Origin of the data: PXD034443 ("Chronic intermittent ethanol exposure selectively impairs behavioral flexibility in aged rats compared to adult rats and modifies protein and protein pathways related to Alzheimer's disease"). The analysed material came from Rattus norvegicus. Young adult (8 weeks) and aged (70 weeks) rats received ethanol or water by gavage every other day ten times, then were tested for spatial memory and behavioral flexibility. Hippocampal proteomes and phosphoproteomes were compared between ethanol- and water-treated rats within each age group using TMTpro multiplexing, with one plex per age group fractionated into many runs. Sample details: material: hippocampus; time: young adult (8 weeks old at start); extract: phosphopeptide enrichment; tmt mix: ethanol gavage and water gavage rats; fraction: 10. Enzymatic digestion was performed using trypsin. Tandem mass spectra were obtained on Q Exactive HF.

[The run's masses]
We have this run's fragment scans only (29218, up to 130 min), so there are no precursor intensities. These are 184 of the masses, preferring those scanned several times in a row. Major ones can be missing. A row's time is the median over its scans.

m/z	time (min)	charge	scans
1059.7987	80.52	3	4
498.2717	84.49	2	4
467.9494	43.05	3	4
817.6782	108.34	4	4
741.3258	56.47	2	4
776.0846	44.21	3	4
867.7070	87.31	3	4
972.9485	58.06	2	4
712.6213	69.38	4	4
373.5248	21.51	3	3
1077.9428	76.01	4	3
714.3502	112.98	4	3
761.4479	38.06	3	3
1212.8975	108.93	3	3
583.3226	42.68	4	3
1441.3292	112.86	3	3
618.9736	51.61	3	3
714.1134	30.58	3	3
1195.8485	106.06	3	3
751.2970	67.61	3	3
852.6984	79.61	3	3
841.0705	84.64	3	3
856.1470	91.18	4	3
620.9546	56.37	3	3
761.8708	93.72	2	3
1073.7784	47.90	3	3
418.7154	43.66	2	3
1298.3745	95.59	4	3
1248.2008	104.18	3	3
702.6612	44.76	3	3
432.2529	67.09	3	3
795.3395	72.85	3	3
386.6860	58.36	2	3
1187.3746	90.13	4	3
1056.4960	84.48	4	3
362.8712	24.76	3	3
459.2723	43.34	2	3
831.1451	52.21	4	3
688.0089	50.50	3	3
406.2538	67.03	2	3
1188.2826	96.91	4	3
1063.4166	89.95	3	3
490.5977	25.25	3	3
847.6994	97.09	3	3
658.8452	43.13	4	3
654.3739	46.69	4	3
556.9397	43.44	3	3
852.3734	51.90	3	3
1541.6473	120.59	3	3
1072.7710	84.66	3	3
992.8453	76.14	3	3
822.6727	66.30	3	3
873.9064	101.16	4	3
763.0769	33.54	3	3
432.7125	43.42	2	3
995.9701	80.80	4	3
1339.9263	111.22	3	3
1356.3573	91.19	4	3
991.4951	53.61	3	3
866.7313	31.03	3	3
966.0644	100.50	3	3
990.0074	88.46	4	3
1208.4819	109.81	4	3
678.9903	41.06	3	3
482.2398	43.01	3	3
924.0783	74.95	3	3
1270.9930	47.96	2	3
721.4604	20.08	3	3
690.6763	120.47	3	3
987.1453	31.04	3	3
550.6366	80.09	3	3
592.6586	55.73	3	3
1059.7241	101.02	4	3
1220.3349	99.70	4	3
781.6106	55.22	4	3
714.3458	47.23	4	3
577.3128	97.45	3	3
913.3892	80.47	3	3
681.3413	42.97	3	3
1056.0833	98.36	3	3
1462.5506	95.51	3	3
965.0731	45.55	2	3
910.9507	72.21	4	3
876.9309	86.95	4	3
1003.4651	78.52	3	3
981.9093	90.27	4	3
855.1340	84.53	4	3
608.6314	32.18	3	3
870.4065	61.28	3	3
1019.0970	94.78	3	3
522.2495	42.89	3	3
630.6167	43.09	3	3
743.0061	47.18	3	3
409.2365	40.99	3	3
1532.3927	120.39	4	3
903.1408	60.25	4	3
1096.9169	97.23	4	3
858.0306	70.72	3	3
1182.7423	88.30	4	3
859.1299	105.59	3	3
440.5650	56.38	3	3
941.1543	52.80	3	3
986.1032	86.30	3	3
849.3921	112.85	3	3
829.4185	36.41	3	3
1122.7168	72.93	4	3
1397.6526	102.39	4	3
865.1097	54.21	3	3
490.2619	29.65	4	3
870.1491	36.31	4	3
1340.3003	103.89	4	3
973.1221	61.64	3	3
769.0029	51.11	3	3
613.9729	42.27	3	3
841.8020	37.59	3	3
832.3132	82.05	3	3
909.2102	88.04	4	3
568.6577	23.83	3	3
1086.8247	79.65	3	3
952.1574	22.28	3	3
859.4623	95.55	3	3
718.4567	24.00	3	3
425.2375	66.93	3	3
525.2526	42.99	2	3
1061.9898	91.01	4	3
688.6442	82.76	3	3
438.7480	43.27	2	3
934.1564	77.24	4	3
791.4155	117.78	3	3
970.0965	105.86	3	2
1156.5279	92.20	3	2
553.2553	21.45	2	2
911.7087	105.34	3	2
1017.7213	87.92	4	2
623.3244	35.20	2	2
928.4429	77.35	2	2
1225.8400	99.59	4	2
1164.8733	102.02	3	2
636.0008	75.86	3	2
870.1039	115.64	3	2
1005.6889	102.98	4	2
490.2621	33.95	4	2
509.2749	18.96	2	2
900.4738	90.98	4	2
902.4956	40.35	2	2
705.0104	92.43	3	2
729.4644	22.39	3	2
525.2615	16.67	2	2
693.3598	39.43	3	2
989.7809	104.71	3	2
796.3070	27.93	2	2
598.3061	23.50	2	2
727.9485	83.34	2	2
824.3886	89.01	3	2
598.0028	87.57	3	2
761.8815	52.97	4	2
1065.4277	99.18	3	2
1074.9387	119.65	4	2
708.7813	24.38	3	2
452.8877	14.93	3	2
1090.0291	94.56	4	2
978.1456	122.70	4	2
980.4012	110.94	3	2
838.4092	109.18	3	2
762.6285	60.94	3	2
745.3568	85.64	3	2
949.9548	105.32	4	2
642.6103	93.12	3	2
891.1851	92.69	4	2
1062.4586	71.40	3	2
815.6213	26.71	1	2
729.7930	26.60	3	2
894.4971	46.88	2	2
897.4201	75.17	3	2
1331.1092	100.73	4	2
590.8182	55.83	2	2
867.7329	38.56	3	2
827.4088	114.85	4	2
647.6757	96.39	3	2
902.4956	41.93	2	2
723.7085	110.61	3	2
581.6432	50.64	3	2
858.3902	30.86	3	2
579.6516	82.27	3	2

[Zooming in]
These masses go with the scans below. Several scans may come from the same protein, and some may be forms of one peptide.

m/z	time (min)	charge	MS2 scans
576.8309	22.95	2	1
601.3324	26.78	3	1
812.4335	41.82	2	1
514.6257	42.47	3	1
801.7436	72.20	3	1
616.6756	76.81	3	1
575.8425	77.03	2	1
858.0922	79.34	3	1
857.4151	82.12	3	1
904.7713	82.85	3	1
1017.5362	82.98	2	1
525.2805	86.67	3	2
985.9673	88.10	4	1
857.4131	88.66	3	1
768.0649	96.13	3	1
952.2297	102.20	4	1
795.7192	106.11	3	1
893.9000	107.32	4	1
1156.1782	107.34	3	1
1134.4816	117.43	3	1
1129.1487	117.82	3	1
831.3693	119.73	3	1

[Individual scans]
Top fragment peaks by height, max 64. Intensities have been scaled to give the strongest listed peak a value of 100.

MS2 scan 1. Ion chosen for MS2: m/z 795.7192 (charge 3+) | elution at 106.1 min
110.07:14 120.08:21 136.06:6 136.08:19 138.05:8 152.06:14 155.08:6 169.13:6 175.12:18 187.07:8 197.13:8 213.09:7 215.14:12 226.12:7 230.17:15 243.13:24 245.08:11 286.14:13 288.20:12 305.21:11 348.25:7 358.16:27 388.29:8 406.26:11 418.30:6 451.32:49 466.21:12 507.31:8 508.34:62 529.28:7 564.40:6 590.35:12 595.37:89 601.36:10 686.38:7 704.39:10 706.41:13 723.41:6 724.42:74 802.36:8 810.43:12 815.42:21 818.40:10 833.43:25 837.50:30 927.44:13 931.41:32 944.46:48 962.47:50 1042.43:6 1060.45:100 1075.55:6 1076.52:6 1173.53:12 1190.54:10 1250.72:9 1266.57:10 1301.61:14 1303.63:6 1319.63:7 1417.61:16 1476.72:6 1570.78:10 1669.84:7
Annotated peaks: 451.32 y1 +K(+304.21), 508.34 y2 +G, 595.37 y3 +S, 724.42 y4 +E, 837.50 y5 +L, 406.26 b1 +(+304.21)-T, 507.31 b2 +T, 802.36 b4 +T(+79.97)N, 931.41 b5 +E, 1060.45 b6 +E, 1173.53 b7 +L, 1417.61 b9 +ED, 706.41 y4-18, 590.35 b3-98, 704.39 b4-98, 833.43 b5-98, 962.47 b6-98, 1075.55 b7-98, 1319.63 b9-98, 215.14 int. EL-28, 243.13 int. EL, 245.08 int. ED, 358.16 int. LED, 305.21 cleaved tag
Sequence: (+304.21)-TTT(+79.97)NEELEDMLESGK(+304.21)
Confidence: 0.90
Runners-up: (+304.21)-TT(+79.97)TNEELEDMLESGK(+304.21) 0.05
The doubt is over which residue is modified.
From: Syntaxin-1B (Stx1b, P61265)

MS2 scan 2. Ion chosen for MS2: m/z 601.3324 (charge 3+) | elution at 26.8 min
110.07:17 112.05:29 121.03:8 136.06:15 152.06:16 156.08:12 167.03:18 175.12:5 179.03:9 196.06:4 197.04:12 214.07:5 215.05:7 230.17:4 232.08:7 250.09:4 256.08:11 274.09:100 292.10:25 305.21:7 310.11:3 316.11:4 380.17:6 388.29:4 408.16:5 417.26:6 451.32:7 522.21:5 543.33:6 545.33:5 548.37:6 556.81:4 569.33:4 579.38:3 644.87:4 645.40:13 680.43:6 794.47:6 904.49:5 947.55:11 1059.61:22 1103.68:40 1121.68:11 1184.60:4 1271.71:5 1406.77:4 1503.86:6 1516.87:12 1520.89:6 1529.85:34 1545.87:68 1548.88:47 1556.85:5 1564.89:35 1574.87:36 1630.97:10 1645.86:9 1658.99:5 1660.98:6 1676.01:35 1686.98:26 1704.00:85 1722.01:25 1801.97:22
Annotated peaks: 451.32 y1 +K(+304.21), 548.37 y2 +P, 417.26 y4^2+ +ER, 1059.61 y6 +PE, 545.33 b2-17, 645.40 b3-98, 305.21 cleaved tag
Sequence: (+304.21)-TRT(+79.97)PEERPK(+304.21)
Confidence: 0.85
Runners-up: (+304.21)-T(+79.97)RTPEERPK(+304.21) 0.05
The doubt is over which residue is modified.
From: Amyloid-beta A4 precursor protein-binding family A member 2 (Apba2, O35431)

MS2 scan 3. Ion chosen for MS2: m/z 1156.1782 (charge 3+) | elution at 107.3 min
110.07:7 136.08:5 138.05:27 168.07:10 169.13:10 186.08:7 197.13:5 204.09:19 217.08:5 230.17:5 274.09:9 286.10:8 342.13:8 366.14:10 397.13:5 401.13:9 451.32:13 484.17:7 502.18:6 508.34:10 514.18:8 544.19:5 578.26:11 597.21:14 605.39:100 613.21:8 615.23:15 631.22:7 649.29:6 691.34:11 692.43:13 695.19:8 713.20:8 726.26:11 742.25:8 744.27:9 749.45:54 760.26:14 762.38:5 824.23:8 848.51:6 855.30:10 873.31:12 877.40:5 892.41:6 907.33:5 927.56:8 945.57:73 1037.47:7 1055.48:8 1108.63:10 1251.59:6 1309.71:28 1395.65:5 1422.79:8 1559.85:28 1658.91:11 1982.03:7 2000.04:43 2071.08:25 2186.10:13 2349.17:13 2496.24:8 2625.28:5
Annotated peaks: 451.32 y1 +K(+304.21), 508.34 y2 +G, 605.39 y3 +P, 692.43 y4 +S, 749.45 y5 +G, 848.51 y6 +V, 945.57 y7 +P, 1108.63 y8 +Y, 1309.71 y11 +GGS, 1422.79 y12 +L, 1559.85 y13 +H, 1658.91 y14 +V, 2000.04 y17 +PED, 2071.08 y18 +A, 2186.10 y19 +D, 2349.17 y20 +Y, 2496.24 y21 +F, 2625.28 y22 +E, 713.20 b6, 927.56 y7-18, 1982.03 y17-18, 514.18 b5-98, 615.23 b6-98, 695.19 b6-18, 744.27 b7-98, 824.23 b7-18, 873.31 b8-98, 169.13 int. PV-28, 197.13 int. PV, 217.08 int. SE, 342.13 int. PED, 578.26 int. PEDVH, 691.34 int. PEDVHL, 110.07 Imm-H, 136.08 Imm-Y
Sequence: (+42.01)-ASES(+79.97)DTEEFYDAPEDVHLGGSYPVGSPGK(+304.21)
Confidence: 0.65
Runners-up: (+42.01)-AS(+79.97)ESDTEEFYDAPEDVHLGGSYPVGSPGK(+304.21) 0.30
The doubt is over which residue is modified.
From: WD repeat-containing protein 44 (Wdr44, A6JMD4)

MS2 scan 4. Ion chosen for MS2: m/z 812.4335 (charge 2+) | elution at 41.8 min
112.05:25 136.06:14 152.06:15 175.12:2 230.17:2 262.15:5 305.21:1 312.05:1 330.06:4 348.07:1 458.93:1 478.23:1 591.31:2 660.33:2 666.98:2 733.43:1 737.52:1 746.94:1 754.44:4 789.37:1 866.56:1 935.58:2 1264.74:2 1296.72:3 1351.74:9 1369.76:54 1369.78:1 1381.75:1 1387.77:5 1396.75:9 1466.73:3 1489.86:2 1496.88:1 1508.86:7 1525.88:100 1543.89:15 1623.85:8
Annotated peaks: 175.12 y1 +R, 262.15 y2 +S, 478.23 y4 +SE, 591.31 y5 +L, 737.52 b1 +(+304.21)-K(+304.21), 866.56 b2 +E, 660.33 y6-98, 789.37 y7-98, 935.58 b3-98, 1264.74 b6-98, 1623.85 p, 305.21 cleaved tag
Sequence: (+304.21)-K(+304.21)ES(+79.97)LSESR
Confidence: 0.90
From: A-type potassium channel modulatory protein KCNIP2 (Kcnip2, Q9JM59)

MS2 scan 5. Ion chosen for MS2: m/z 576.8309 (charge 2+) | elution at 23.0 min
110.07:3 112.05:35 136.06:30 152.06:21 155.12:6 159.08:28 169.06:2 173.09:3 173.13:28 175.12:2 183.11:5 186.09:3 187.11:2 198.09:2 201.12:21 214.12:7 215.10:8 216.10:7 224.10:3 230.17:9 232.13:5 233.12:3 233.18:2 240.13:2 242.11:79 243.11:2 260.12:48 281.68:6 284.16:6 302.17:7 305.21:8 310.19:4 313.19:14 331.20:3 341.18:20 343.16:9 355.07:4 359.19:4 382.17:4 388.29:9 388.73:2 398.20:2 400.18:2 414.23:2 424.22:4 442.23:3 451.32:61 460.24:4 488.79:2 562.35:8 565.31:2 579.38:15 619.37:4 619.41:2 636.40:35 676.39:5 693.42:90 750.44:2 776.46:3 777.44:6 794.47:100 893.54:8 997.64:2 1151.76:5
Annotated peaks: 451.32 y1 +K(+304.21), 579.38 y2 +Q, 636.40 y3 +G, 693.42 y4 +G, 893.54 y6 +LS, 159.08 b2 +GT, 260.12 b3 +T, 460.24 b5 +LS, 562.35 y2-17, 619.37 y3-17, 676.39 y4-17, 488.79 y7-18^2+, 242.11 b3-18, 442.23 b5-18, 232.13 a3, 173.13 int. LS-28, 183.11 int. LS-18, 186.09 int. GQ, 201.12 int. LS, 243.11 int. GGQ, 284.16 int. TLS-18, 302.17 int. TLS, 359.19 int. TLSG, 305.21 cleaved tag
Sequence: GTTLSGGQK(+304.21)
Confidence: 0.99
From: Mitochondrial potassium channel ATP-binding subunit (Abcb8, Q5RKI8)

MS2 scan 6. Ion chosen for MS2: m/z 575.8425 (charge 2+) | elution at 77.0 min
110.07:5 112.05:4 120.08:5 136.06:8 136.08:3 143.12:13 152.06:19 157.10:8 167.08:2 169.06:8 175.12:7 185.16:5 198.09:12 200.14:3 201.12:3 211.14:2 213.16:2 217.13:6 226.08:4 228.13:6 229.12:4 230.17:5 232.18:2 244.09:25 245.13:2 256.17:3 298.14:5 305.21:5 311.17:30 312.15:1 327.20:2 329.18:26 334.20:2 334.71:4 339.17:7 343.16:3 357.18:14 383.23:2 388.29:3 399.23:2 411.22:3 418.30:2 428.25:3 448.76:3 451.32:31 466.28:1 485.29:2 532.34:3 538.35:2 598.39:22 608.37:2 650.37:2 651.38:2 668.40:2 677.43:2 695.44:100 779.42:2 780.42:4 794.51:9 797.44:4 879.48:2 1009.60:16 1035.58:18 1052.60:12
Annotated peaks: 451.32 y1 +K(+304.21), 598.39 y2 +F, 695.44 y3 +P, 794.51 y4 +V, 244.09 b3 +EGG, 357.18 b4 +I, 677.43 y3-18, 169.06 b2-18, 226.08 b3-18, 339.17 b4-18, 329.18 a4, 185.16 int. IV-28, 213.16 int. IV, 217.13 int. PF-28, 228.13 int. GGI, 245.13 int. PF, 327.20 int. GGIV, 120.08 Imm-F, 305.21 cleaved tag
Sequence: EGGIVPFK(+304.21)
Confidence: 0.99
From: Isoform XA of Plasma membrane calcium-transporting ATPase 4 (Atp2b4, Q64542-2) (or a close relative)

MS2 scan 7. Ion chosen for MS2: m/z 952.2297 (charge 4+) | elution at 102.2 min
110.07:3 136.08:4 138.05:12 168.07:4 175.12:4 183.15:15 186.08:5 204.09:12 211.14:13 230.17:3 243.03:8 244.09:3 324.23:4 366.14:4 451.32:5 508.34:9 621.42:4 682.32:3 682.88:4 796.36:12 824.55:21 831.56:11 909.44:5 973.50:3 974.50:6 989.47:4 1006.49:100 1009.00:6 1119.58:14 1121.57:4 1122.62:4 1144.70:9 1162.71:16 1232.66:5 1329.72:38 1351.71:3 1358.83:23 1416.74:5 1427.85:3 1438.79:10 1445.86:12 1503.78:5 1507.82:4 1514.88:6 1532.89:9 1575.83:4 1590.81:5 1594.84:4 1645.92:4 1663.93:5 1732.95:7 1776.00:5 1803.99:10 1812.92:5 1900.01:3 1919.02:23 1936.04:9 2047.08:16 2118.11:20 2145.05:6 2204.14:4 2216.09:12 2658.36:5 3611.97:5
Annotated peaks: 175.12 y1 +R, 682.32 y6, 796.36 y7 +N, 909.44 y8 +L, 1006.49 y9 +P, 1119.58 y10 +L, 1232.66 y11 +L, 1329.72 y12 +P, 1416.74 y13 +S, 1503.78 y14 +S, 1590.81 y15 +S, 824.55 b2 +(+304.21)-SK(+304.21), 1162.71 b6, 1358.83 b8 +PV, 1445.86 b9 +S, 1532.89 b10 +S, 1663.93 b11 +M, 1009.00 b14^2+ +S(+79.97)AD, 2145.05 b15 +Q, 2216.09 b16 +A, 989.47 y9-17, 1144.70 b6-18, 1427.85 b9-18, 1514.88 b10-18, 1645.92 b11-18, 1732.95 b12-98, 1812.92 b12-18, 1803.99 b13-98, 1919.02 b14-98, 2047.08 b15-98, 2118.11 b16-98, 1351.71 b22-98^2+, 183.15 int. PL-28, 211.14 int. PL, 244.09 int. DQ, 324.23 int. PLL
Sequence: (+304.21)-SK(+304.21)PPGSPVSSMS(+79.97)ADQASSSPLLPLNSGEFSR
Confidence: 0.95
From: Tether containing UBX domain for GLUT4 (Aspscr1, A6HLH6)

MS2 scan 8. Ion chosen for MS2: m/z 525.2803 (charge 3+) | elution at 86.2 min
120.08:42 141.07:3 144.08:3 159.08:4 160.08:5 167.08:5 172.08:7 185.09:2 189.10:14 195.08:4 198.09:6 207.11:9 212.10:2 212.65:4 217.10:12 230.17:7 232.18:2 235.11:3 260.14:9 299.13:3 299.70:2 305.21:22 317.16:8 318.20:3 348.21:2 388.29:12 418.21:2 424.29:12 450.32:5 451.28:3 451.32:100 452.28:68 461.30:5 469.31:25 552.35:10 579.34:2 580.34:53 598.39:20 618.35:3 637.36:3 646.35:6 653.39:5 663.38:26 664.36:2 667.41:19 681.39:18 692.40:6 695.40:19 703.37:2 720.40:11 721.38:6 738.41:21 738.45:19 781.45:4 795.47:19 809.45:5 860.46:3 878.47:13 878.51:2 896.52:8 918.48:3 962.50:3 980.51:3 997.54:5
Annotated peaks: 451.32 y1 +K(+304.21), 598.39 y2 +F, 299.70 y2^2+, 452.28 b1 +(+304.21)-F, 580.34 b2 +Q, 681.39 b3 +T, 738.41 b4 +G, 809.45 b5 +A, 667.41 y3-98, 738.45 y4-98, 795.47 y5-98, 896.52 y6-98, 663.38 b3-18, 664.36 b3-17, 720.40 b4-18, 721.38 b4-17, 878.47 b6-98, 424.29 a1, 552.35 a2, 653.39 a3, 781.45 a5, 141.07 int. TG-18, 159.08 int. TG, 120.08 Imm-F, 305.21 cleaved tag
Sequence: (+304.21)-FQTGAS(+79.97)FK(+304.21)
Confidence: 0.99
From: Isoform XA of Plasma membrane calcium-transporting ATPase 4 (Atp2b4, Q64542-2)

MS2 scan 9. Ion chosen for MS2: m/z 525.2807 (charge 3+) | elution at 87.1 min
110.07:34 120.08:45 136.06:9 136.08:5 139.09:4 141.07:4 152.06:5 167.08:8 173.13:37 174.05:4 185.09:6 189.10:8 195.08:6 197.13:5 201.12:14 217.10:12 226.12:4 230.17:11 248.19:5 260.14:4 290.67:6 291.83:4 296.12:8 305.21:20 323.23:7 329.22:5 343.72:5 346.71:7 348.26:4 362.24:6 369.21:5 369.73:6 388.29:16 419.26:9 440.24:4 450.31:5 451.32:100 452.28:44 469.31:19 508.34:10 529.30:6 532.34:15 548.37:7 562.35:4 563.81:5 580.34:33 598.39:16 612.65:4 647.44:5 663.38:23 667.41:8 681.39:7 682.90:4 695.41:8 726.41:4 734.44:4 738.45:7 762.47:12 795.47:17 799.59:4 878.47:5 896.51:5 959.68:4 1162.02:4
The same precursor as scan 8. The peaks in common include scan 8's b1, b2, b3, y1 and y2.
Annotated peaks: 451.32 y1 +K(+304.21), 598.39 y2 +F, 452.28 b1 +(+304.21)-F, 580.34 b2 +Q, 681.39 b3 +T, 667.41 y3-98, 738.45 y4-98, 369.73 y4-98^2+, 795.47 y5-98, 896.51 y6-98, 663.38 b3-18, 878.47 b6-98, 120.08 Imm-F, 305.21 cleaved tag
Sequence: (+304.21)-FQTGAS(+79.97)FK(+304.21)
Confidence: 0.99
From: Isoform XA of Plasma membrane calcium-transporting ATPase 4 (Atp2b4, Q64542-2)

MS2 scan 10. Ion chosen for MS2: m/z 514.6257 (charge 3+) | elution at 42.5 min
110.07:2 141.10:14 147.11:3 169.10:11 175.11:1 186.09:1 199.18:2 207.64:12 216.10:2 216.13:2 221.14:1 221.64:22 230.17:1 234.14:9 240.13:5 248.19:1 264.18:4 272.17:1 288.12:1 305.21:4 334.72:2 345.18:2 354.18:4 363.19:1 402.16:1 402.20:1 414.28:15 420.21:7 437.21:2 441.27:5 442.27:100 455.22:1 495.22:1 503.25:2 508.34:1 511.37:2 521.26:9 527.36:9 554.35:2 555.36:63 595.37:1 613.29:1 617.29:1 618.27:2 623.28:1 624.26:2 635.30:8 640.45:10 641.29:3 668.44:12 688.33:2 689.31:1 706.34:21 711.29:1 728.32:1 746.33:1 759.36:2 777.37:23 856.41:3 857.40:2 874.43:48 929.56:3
Annotated peaks: -
Sequence: no peptide assigned

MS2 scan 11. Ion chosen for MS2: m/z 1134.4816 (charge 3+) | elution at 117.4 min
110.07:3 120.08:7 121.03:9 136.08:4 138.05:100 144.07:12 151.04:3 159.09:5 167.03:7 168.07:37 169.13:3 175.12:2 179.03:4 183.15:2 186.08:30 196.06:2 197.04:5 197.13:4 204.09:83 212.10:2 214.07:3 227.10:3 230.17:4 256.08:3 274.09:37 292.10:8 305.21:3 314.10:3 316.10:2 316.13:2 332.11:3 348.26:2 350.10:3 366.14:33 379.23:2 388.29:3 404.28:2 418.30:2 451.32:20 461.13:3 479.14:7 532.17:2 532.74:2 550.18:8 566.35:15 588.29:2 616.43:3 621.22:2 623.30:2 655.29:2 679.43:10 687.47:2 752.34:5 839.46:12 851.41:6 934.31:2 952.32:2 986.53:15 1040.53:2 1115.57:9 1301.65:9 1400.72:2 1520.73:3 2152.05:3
Annotated peaks: 451.32 y1 +K(+304.21), 566.35 y2 +D, 679.43 y3 +L, 839.46 y4 +C(+57.02), 986.53 y5 +F, 1115.57 y6 +E, 1301.65 y7 +W, 1400.72 y8 +V, 332.11 b3 +(+42.01)-SSD, 479.14 b4 +M(+15.99), 550.18 b5 +A, 621.22 b6 +A, 952.32 b9 +DDT, 2152.05 y15-98, 314.10 b3-18, 461.13 b4-18, 532.17 b5-18, 934.31 b9-18, 350.10 int. SDM(+15.99), 120.08 Imm-F, 159.09 Imm-W, 305.21 cleaved tag
Sequence: (+42.01)-SSDM(+15.99)AADDTEAPVLS(+79.97)EDEVWEFC(+57.02)LDK(+304.21)
Confidence: 0.98
From: E3 ubiquitin-protein ligase (Nedd4, A6KEM7)

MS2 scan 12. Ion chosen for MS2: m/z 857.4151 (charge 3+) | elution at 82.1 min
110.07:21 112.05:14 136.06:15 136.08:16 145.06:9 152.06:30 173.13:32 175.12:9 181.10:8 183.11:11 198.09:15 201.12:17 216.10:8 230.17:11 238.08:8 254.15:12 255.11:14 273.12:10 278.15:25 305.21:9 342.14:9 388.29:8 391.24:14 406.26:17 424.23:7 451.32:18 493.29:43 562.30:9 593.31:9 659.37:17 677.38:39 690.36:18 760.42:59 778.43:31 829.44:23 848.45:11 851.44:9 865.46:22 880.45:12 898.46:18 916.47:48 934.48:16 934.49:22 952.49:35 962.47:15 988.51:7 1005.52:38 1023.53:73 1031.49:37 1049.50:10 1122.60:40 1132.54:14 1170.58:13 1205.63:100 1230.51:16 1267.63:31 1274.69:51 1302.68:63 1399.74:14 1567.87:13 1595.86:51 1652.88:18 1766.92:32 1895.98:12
Annotated peaks: 1170.58 y12, 1267.63 y13 +P, 406.26 b1 +(+304.21)-T, 493.29 b2 +S, 677.38 b4 +PS, 778.43 b5 +T, 865.46 b6 +S, 952.49 b7 +S, 1023.53 b8 +A, 1122.60 b9 +V, 201.12 y2-18, 659.37 b4-18, 760.42 b5-18, 934.48 b7-18, 1005.52 b8-18, 1205.63 b10-98, 1302.68 b11-98, 1399.74 b12-98, 1595.86 b14-98, 1652.88 b15-98, 1766.92 b16-98, 145.06 int. SG, 198.09 int. QS-18, 216.10 int. QS, 254.15 int. PVG, 255.11 int. QSG-18, 273.12 int. QSG, 391.24 int. PPPV, 562.30 int. PPPVGN, 593.31 int. PPVGNQ, 305.21 cleaved tag
Sequence: (+304.21)-TSPSTSSAVT(+79.97)PPPVGNQSGQSIS
Confidence: 0.99
From: Isoform XA of Plasma membrane calcium-transporting ATPase 4 (Atp2b4, Q64542-2)

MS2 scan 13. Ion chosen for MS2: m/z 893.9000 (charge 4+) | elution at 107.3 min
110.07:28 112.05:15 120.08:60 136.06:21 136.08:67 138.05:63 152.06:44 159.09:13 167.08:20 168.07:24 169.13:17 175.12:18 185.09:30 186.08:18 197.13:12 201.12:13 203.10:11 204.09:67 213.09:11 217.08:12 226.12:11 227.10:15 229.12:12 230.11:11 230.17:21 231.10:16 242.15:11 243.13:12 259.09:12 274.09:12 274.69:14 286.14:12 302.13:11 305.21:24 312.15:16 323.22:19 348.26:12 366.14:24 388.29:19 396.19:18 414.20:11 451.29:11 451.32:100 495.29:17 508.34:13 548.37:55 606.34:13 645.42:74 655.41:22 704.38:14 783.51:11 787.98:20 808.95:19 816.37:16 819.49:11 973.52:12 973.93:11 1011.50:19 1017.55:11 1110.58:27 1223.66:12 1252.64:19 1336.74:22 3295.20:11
Annotated peaks: -
Sequence: unidentified

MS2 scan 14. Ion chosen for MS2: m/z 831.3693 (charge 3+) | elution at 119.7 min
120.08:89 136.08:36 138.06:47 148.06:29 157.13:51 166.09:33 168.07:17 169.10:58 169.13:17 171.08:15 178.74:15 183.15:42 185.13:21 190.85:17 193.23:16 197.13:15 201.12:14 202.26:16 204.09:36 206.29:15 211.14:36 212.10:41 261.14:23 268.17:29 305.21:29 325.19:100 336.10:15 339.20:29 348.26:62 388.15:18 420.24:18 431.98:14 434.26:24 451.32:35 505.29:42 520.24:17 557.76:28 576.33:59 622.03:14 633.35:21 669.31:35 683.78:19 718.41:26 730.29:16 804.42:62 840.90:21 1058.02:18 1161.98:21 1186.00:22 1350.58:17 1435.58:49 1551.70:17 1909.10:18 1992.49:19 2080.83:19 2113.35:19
Annotated peaks: 148.06 y1 +E, 261.14 y2 +L, 434.26 b1 +(+304.21)-E, 505.29 b2 +A, 576.33 b3 +A, 633.35 b4 +G, 804.42 b6 +GN, 305.21 cleaved tag
Sequence: (+304.21)-EAAGGNDS(+79.97)SGATS(+79.97)PINPAVALE
Confidence: 0.45
Runners-up: (+304.21)-EAAGGNDSS(+79.97)GATS(+79.97)PINPAVALE 0.20; (+304.21)-EAAGGNDS(+79.97)S(+79.97)GATSPINPAVALE 0.10
The doubt is over which residue is modified.
From: Neural cell adhesion molecule L1 (L1cam, Q05695), if the peptide is right

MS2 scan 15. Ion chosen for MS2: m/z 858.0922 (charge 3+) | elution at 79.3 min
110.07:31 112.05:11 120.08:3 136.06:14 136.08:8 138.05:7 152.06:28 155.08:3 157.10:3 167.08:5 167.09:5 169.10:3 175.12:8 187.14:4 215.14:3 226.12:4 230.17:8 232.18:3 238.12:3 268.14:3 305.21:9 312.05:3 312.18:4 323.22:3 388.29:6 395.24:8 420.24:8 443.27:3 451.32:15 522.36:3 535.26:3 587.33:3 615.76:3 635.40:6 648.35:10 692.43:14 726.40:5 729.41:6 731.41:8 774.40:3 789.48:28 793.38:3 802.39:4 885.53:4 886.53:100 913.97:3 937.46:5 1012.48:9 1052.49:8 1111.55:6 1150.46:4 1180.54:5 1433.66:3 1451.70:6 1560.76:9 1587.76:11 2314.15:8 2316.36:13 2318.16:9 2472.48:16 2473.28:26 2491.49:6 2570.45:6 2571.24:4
Annotated peaks: 451.32 y1 +K(+304.21), 635.40 y3 +PS, 692.43 y4 +G, 789.48 y5 +P, 395.24 y5^2+, 886.53 y6 +P, 420.24 b1 +(+304.21)-D, 648.35 b3 +LD, 1150.46 b7, 913.97 y15-98^2+, 774.40 b5-98, 937.46 b6-98, 1052.49 b7-98, 1180.54 b8-98, 1451.70 b11-98, 1012.48 b17-98^2+, 155.08 int. PG, 187.14 int. LT-28, 215.14 int. LT, 110.07 Imm-H, 136.08 Imm-Y, 305.21 cleaved tag
Sequence: (+304.21)-DLDGS(+79.97)YDQLTGHPPGPSK(+304.21)
Confidence: 0.99
From: A-type potassium channel modulatory protein KCNIP2 (Kcnip2, Q9JM59)

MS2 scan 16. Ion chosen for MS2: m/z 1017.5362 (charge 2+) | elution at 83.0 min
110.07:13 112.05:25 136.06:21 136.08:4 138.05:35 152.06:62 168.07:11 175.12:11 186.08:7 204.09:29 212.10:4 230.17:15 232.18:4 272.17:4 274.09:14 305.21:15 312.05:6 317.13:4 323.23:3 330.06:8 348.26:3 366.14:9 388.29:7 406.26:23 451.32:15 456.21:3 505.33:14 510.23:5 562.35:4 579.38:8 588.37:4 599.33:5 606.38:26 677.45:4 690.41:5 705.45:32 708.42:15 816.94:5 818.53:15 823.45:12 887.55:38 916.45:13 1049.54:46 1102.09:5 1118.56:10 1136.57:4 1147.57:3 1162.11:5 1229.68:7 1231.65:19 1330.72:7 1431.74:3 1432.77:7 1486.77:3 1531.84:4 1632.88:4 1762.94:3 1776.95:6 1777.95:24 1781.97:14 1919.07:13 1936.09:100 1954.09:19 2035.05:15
Annotated peaks: 451.32 y1 +K(+304.21), 579.38 y2 +Q, 708.42 y3 +E, 823.45 y4 +D, 1049.54 y6 +PE, 406.26 b1 +(+304.21)-T, 505.33 b2 +V, 606.38 b3 +T, 705.45 b4 +V, 818.53 b5 +I, 562.35 y2-17, 690.41 y3-18, 1118.56 y7-98, 1231.65 y8-98, 1330.72 y9-98, 588.37 b3-18, 887.55 b6-98, 677.45 a4, 305.21 cleaved tag
Sequence: (+304.21)-TVTVIS(+79.97)PEDEQK(+304.21)
Confidence: 0.99
From: SBF1/SBF2 domain-containing protein (6430548M08Rikl, A6IZL7)

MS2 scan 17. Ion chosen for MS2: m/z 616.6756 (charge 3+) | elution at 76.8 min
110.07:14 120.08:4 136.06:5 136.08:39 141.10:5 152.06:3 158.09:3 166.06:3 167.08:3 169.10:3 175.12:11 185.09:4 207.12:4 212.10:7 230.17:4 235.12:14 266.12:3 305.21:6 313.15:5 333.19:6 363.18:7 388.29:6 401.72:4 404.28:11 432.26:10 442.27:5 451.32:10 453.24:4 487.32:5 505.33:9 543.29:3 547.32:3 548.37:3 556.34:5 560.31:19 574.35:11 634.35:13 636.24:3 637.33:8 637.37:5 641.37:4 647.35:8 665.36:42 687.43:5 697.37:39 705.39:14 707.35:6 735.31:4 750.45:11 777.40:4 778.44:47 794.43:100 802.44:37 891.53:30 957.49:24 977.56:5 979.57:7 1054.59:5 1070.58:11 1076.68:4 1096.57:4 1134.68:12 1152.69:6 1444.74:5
Annotated peaks: 175.12 y1 +R, 333.19 y3 +SA, 432.26 y4 +V, 560.31 y5 +Q, 697.37 y6 +H, 794.43 y7 +P, 957.49 y8 +Y, 1070.58 y9 +L, 1444.74 y12 +TC(+57.02)L, 404.28 b1 +(+304.21)-V, 505.33 b2 +T, 665.36 b3 +C(+57.02), 778.44 b4 +L, 891.53 b5 +L, 1054.59 b6 +Y, 158.09 y1-17, 543.29 y5-17, 777.40 y7-17, 487.32 b2-18, 647.35 b3-18, 637.37 a3, 750.45 a4, 207.12 int. PH-28, 235.12 int. PH, 266.12 int. HQ, 363.18 int. PHQ, 110.07 Imm-H, 136.08 Imm-Y, 305.21 cleaved tag
Sequence: (+304.21)-VTC(+57.02)LLYPHQVSAR
Confidence: 0.99
From: WD repeat-containing protein 7 (Wdr7, Q9ERH3)

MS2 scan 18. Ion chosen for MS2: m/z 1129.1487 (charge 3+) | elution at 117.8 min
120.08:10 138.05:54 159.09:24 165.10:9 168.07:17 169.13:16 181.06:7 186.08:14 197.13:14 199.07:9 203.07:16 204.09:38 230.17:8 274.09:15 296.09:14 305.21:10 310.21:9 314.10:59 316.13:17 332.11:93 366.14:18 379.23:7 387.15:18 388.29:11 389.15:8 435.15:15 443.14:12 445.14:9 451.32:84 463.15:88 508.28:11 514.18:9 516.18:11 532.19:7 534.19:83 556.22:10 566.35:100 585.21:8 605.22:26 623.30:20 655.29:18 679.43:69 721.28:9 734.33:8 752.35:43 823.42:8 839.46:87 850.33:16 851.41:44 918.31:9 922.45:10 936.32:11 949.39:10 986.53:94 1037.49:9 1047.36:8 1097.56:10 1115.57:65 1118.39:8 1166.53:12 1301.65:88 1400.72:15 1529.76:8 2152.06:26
Against scan 11, the neutral mass is about 16.00 Da lighter. Shared peaks include scan 11's y1, y2, y3, y4, y5, y6, y7 and y8. Shifted by that mass: scan 11's b4 to 463.15, b5 to 534.19, b6 to 605.22, b9 to 936.32.
Annotated peaks: 451.32 y1 +K(+304.21), 566.35 y2 +D, 679.43 y3 +L, 839.46 y4 +C(+57.02), 986.53 y5 +F, 1115.57 y6 +E, 1301.65 y7 +W, 1400.72 y8 +V, 1529.76 y9 +E, 332.11 b3 +(+42.01)-SSD, 463.15 b4 +M, 534.19 b5 +A, 605.22 b6 +A, 936.32 b9 +DDT, 1097.56 y6-18, 2152.06 y15-98, 199.07 b2-18, 314.10 b3-18, 445.14 b4-18, 516.18 b5-18, 918.31 b9-18, 1047.36 b10-18, 1118.39 b11-18, 435.15 a4, 169.13 int. PV-28, 197.13 int. PV, 203.07 int. SD, 310.21 int. PVL, 316.13 int. WE, 389.15 int. C(+57.02)LD, 721.28 int. PVLS(+79.97)ED, 120.08 Imm-F, 159.09 Imm-W, 305.21 cleaved tag
Sequence: (+42.01)-SSDMAADDTEAPVLS(+79.97)EDEVWEFC(+57.02)LDK(+304.21)
Confidence: 0.85
Runners-up: (+42.01)-SSDMAADDT(+79.97)EAPVLSEDEVWEFC(+57.02)LDK(+304.21) 0.15
The doubt is over which residue is modified.
From: E3 ubiquitin-protein ligase (Nedd4, A6KEM7)

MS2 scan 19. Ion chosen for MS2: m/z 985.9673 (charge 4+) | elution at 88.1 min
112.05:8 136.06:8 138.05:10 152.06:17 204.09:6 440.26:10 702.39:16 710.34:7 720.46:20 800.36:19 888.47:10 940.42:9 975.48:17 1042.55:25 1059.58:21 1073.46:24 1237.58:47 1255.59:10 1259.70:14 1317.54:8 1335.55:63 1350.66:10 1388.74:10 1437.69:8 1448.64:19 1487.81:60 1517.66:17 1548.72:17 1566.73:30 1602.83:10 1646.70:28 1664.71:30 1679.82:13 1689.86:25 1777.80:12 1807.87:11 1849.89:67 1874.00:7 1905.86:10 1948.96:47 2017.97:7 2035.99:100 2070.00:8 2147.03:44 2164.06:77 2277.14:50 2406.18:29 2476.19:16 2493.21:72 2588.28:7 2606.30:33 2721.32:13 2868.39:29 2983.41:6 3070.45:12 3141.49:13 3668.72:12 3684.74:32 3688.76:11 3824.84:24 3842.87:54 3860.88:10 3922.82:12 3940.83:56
Annotated peaks: 440.26 y4, 1059.58 y9, 1259.70 y11 +TV, 1388.74 y12 +E, 1487.81 y13 +V, 1602.83 y14 +D, 1689.86 y15 +S, 1849.89 y16 +C(+57.02), 1948.96 y17 +V, 2035.99 y18 +S, 2164.06 y19 +Q, 2277.14 y20 +I, 2406.18 y21 +E, 2493.21 y22 +S, 2606.30 y23 +I, 2721.32 y24 +D, 2868.39 y25 +F, 2983.41 y26 +D, 3070.45 y27 +S, 3141.49 y28 +A, 800.36 b4, 1073.46 b7 +ASD, 1335.55 b9 +FD, 1448.64 b10 +I, 1664.71 b12 +SE, 1777.80 b13 +I, 1905.86 b14 +Q, 1042.55 y9-17, 2017.97 y18-18, 2147.03 y19-17, 2476.19 y22-17, 2588.28 y23-18, 702.39 b4-98, 940.42 b6-18, 975.48 b7-98, 1237.58 b9-98, 1317.54 b9-18, 1350.66 b10-98, 1437.69 b11-98, 1517.66 b11-18, 1566.73 b12-98, 1646.70 b12-18, 1679.82 b13-98, 1807.87 b14-98, 3940.83 p
Sequence: (+304.21)-RGS(+79.97)DASDFDISEIQSVC(+57.02)SDVETVPQTHRPAPR
Confidence: 0.99
From: Dystonin (Dst, A0A8I5ZQD4)

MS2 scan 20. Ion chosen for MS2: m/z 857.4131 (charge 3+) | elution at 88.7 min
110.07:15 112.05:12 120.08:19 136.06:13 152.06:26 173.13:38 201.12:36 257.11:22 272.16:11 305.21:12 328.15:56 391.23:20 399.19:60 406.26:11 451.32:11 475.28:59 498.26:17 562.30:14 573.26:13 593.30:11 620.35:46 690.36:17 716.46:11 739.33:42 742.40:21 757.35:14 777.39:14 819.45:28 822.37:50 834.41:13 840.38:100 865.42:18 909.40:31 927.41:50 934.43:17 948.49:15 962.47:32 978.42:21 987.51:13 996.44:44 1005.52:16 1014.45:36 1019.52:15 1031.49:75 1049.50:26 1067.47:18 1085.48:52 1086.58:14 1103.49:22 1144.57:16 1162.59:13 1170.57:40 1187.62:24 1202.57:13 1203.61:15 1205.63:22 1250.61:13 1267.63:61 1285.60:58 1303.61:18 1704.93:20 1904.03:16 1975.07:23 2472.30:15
The same precursor as scan 12, but 7 min later. A modification may sit on another residue here, which would move the fragments between the two sites. Shared peaks include that scan's b1, y12 and y13.
Annotated peaks: 1170.57 y12, 1267.63 y13 +P, 406.26 b1 +(+304.21)-T, 573.26 b2 +S(+79.97), 757.35 b4 +PS, 1103.49 b8, 1202.57 b9 +V, 1303.61 b10 +T, 201.12 y2-18, 1250.61 y13-17, 475.28 b2-98, 739.33 b4-18, 840.38 b5-18, 927.41 b6-18, 1014.45 b7-18, 1005.52 b8-98, 1085.48 b8-18, 1205.63 b10-98, 1285.60 b10-18, 272.16 int. AVT, 391.23 int. PPPV, 562.30 int. PPPVGN, 593.30 int. PPVGNQ, 305.21 cleaved tag
Sequence: (+304.21)-TS(+79.97)PSTSSAVTPPPVGNQSGQSIS
Confidence: 0.90
From: Isoform XA of Plasma membrane calcium-transporting ATPase 4 (Atp2b4, Q64542-2)

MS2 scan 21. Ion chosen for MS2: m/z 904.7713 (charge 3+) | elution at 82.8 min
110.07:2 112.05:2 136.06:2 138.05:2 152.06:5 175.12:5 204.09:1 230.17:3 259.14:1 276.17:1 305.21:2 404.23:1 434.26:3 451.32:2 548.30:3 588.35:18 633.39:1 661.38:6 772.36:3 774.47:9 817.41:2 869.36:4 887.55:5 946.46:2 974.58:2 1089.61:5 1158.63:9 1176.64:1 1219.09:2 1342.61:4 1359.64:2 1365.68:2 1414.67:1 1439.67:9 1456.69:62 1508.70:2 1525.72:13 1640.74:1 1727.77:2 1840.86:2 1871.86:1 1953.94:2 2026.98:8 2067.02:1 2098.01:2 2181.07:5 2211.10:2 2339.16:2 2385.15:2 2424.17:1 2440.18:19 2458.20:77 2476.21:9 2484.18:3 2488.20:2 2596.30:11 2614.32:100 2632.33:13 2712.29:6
Annotated peaks: 175.12 y1 +R, 276.17 y2 +T, 404.23 y3 +Q, 588.35 y5 +AI, 817.41 y7 +ND, 946.46 y8 +E, 1359.64 y11 +PC(+57.02)R, 1456.69 y12 +P, 434.26 b1 +(+304.21)-E, 548.30 b2 +N, 661.38 b3 +L, 774.47 b4 +L, 887.55 b5 +L, 974.58 b6 +S, 1089.61 b7 +D, 259.14 y2-17, 1342.61 y11-17, 1439.67 y12-17, 1525.72 y13-98, 1640.74 y14-98, 1727.77 y15-98, 1840.86 y16-98, 1953.94 y17-98, 2067.02 y18-98, 2181.07 y19-98, 1158.63 b8-98, 2026.98 b15-98, 2098.01 b16-98, 2211.10 b17-98, 2339.16 b18-98, 633.39 a3, 2712.29 p, 305.21 cleaved tag
Sequence: (+304.21)-ENLLLSDS(+79.97)PPC(+57.02)RENDAIQTR
Confidence: 0.99
From: Rho-associated protein kinase 2 (Rock2, Q62868)

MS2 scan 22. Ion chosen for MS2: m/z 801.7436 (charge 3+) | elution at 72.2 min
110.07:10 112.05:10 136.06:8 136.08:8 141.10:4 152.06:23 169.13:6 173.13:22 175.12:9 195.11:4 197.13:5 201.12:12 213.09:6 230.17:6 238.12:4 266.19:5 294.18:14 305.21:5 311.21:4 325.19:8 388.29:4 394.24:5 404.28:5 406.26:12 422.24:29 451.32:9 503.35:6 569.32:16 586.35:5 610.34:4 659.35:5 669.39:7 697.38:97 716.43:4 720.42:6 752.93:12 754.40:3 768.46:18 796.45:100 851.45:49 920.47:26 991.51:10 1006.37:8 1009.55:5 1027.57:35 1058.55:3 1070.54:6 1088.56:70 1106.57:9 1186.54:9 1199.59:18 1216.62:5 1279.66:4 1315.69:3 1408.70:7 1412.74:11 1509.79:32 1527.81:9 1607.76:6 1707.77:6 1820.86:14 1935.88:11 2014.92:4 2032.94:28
Annotated peaks: 175.12 y1 +R, 610.34 y5, 754.40 y7 +GS, 851.45 y8 +P, 1186.54 y11 +PAS(+79.97), 1607.76 y15, 406.26 b1 +(+304.21)-T, 569.32 b2 +Y, 697.38 b3 +Q, 796.45 b4 +V, 920.47 y9-98, 991.51 y10-98, 1088.56 y11-98, 1216.62 y12-98, 1315.69 y13-98, 1412.74 y14-98, 1509.79 y15-98, 669.39 a3, 768.46 a4, 169.13 int. VP-28, 195.11 int. PP, 197.13 int. VP, 294.18 int. VPP, 325.19 int. QVP, 422.24 int. QVPP, 110.07 Imm-H, 136.08 Imm-Y, 305.21 cleaved tag
Sequence: (+304.21)-TYQVPPVQPAS(+79.97)PGSHNALR
Confidence: 0.85
Runners-up: (+304.21)-TYQVPPVQPAS(+79.97)PSGHNALR 0.10; (+304.21)-TYQVPPVQPASPGS(+79.97)HNALR 0.05
From: WD repeat-containing protein 7 (Wdr7, Q9ERH3)

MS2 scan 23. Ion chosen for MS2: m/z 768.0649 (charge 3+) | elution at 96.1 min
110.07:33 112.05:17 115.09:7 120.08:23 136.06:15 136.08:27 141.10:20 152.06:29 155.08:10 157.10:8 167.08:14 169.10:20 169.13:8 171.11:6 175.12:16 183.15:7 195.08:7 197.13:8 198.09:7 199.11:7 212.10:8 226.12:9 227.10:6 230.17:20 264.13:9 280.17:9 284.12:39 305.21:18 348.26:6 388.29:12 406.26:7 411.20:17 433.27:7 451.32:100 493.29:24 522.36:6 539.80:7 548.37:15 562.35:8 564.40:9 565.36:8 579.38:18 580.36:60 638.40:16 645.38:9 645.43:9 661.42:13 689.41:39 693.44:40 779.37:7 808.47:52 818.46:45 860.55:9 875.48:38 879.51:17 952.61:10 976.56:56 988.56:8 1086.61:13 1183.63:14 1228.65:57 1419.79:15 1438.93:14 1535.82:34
Annotated peaks: 451.32 y1 +K(+304.21), 580.36 y2 +E, 693.44 y3 +L, 808.47 y4 +D, 879.51 y5 +A, 976.56 y6 +P, 406.26 b1 +(+304.21)-T, 493.29 b2 +S, 689.41 b4 +PV, 818.46 b5 +E, 875.48 b6 +G, 988.56 b7 +L, 1228.65 b10-98, 562.35 a3, 661.42 a4, 141.10 int. PA-28, 169.10 int. PA, 169.13 int. PV-28, 171.11 int. GL, 197.13 int. PV, 212.10 int. NP, 284.12 int. PAD, 305.21 cleaved tag
Sequence: (+304.21)-TSPVEGLS(+79.97)GNPADLEK(+304.21)
Confidence: 0.99
From: Isoform XA of Plasma membrane calcium-transporting ATPase 4 (Atp2b4, Q64542-2) (or a close relative)

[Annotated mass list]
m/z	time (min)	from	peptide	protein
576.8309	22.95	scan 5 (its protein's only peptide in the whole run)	GTTLSGGQK(+304.21)	Abcb8 (rests on one peptide)
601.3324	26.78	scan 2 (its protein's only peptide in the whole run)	(+304.21)-TRT(+79.97)PEERPK(+304.21) (site uncertain)	Apba2 (rests on one peptide)
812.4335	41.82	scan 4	(+304.21)-K(+304.21)ES(+79.97)LSESR	Kcnip2
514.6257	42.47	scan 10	unknown	-
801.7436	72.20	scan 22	(+304.21)-TYQVPPVQPAS(+79.97)PGSHNALR (site uncertain)	Wdr7
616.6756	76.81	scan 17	(+304.21)-VTC(+57.02)LLYPHQVSAR	Wdr7
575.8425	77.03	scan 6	EGGIVPFK(+304.21)	Atp2b4 (or a close relative)
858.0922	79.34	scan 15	(+304.21)-DLDGS(+79.97)YDQLTGHPPGPSK(+304.21)	Kcnip2
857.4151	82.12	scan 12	(+304.21)-TSPSTSSAVT(+79.97)PPPVGNQSGQSIS	Atp2b4
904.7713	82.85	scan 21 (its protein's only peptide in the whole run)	(+304.21)-ENLLLSDS(+79.97)PPC(+57.02)RENDAIQTR	Rock2 (rests on one peptide)
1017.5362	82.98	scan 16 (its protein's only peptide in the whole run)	(+304.21)-TVTVIS(+79.97)PEDEQK(+304.21)	SBF1/SBF2 domain-containing protein (A6IZL7) (rests on one peptide)
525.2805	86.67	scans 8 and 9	(+304.21)-FQTGAS(+79.97)FK(+304.21)	Atp2b4
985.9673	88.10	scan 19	(+304.21)-RGS(+79.97)DASDFDISEIQSVC(+57.02)SDVETVPQTHRPAPR	Dst
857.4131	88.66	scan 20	(+304.21)-TS(+79.97)PSTSSAVTPPPVGNQSGQSIS	Atp2b4
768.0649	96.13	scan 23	(+304.21)-TSPVEGLS(+79.97)GNPADLEK(+304.21)	Atp2b4 (or a close relative)
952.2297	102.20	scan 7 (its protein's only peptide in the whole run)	(+304.21)-SK(+304.21)PPGSPVSSMS(+79.97)ADQASSSPLLPLNSGEFSR	Aspscr1 (rests on one peptide)
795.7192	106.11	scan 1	(+304.21)-TTT(+79.97)NEELEDMLESGK(+304.21) (site uncertain)	Stx1b
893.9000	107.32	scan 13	unknown	-
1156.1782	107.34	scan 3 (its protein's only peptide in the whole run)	(+42.01)-ASES(+79.97)DTEEFYDAPEDVHLGGSYPVGSPGK(+304.21) (site uncertain)	Wdr44 (rests on one peptide)
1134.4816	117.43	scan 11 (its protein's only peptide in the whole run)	(+42.01)-SSDM(+15.99)AADDTEAPVLS(+79.97)EDEVWEFC(+57.02)LDK(+304.21)	Nedd4 (rests on one peptide)
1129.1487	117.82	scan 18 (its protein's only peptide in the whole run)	(+42.01)-SSDMAADDTEAPVLS(+79.97)EDEVWEFC(+57.02)LDK(+304.21) (site uncertain)	Nedd4 (rests on one peptide)
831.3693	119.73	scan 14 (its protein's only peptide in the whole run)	(+304.21)-EAAGGNDS(+79.97)SGATS(+79.97)PINPAVALE (only a guess)	L1cam, if the peptide is right (rests on one peptide)

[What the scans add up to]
- Scans 4 and 15: 2 peptides of A-type potassium channel modulatory protein KCNIP2 (Kcnip2, Q9JM59). These scans cover residues 7-32 of its 270 residues.
- Scans 6, 8, 9, 12, 20 and 23: 4 peptides of Isoform XA of Plasma membrane calcium-transporting ATPase 4 (Atp2b4, Q64542-2). These scans cover residues 60-75, 608-615, 1110-1117 and 1147-1169 of its 1169 residues. 2 of the peptides could also come from a close relative.
- Scans 17 and 22: 2 peptides of WD repeat-containing protein 7 (Wdr7, Q9ERH3). These scans cover residues 467-479 and 1444-1462 of its 1488 residues.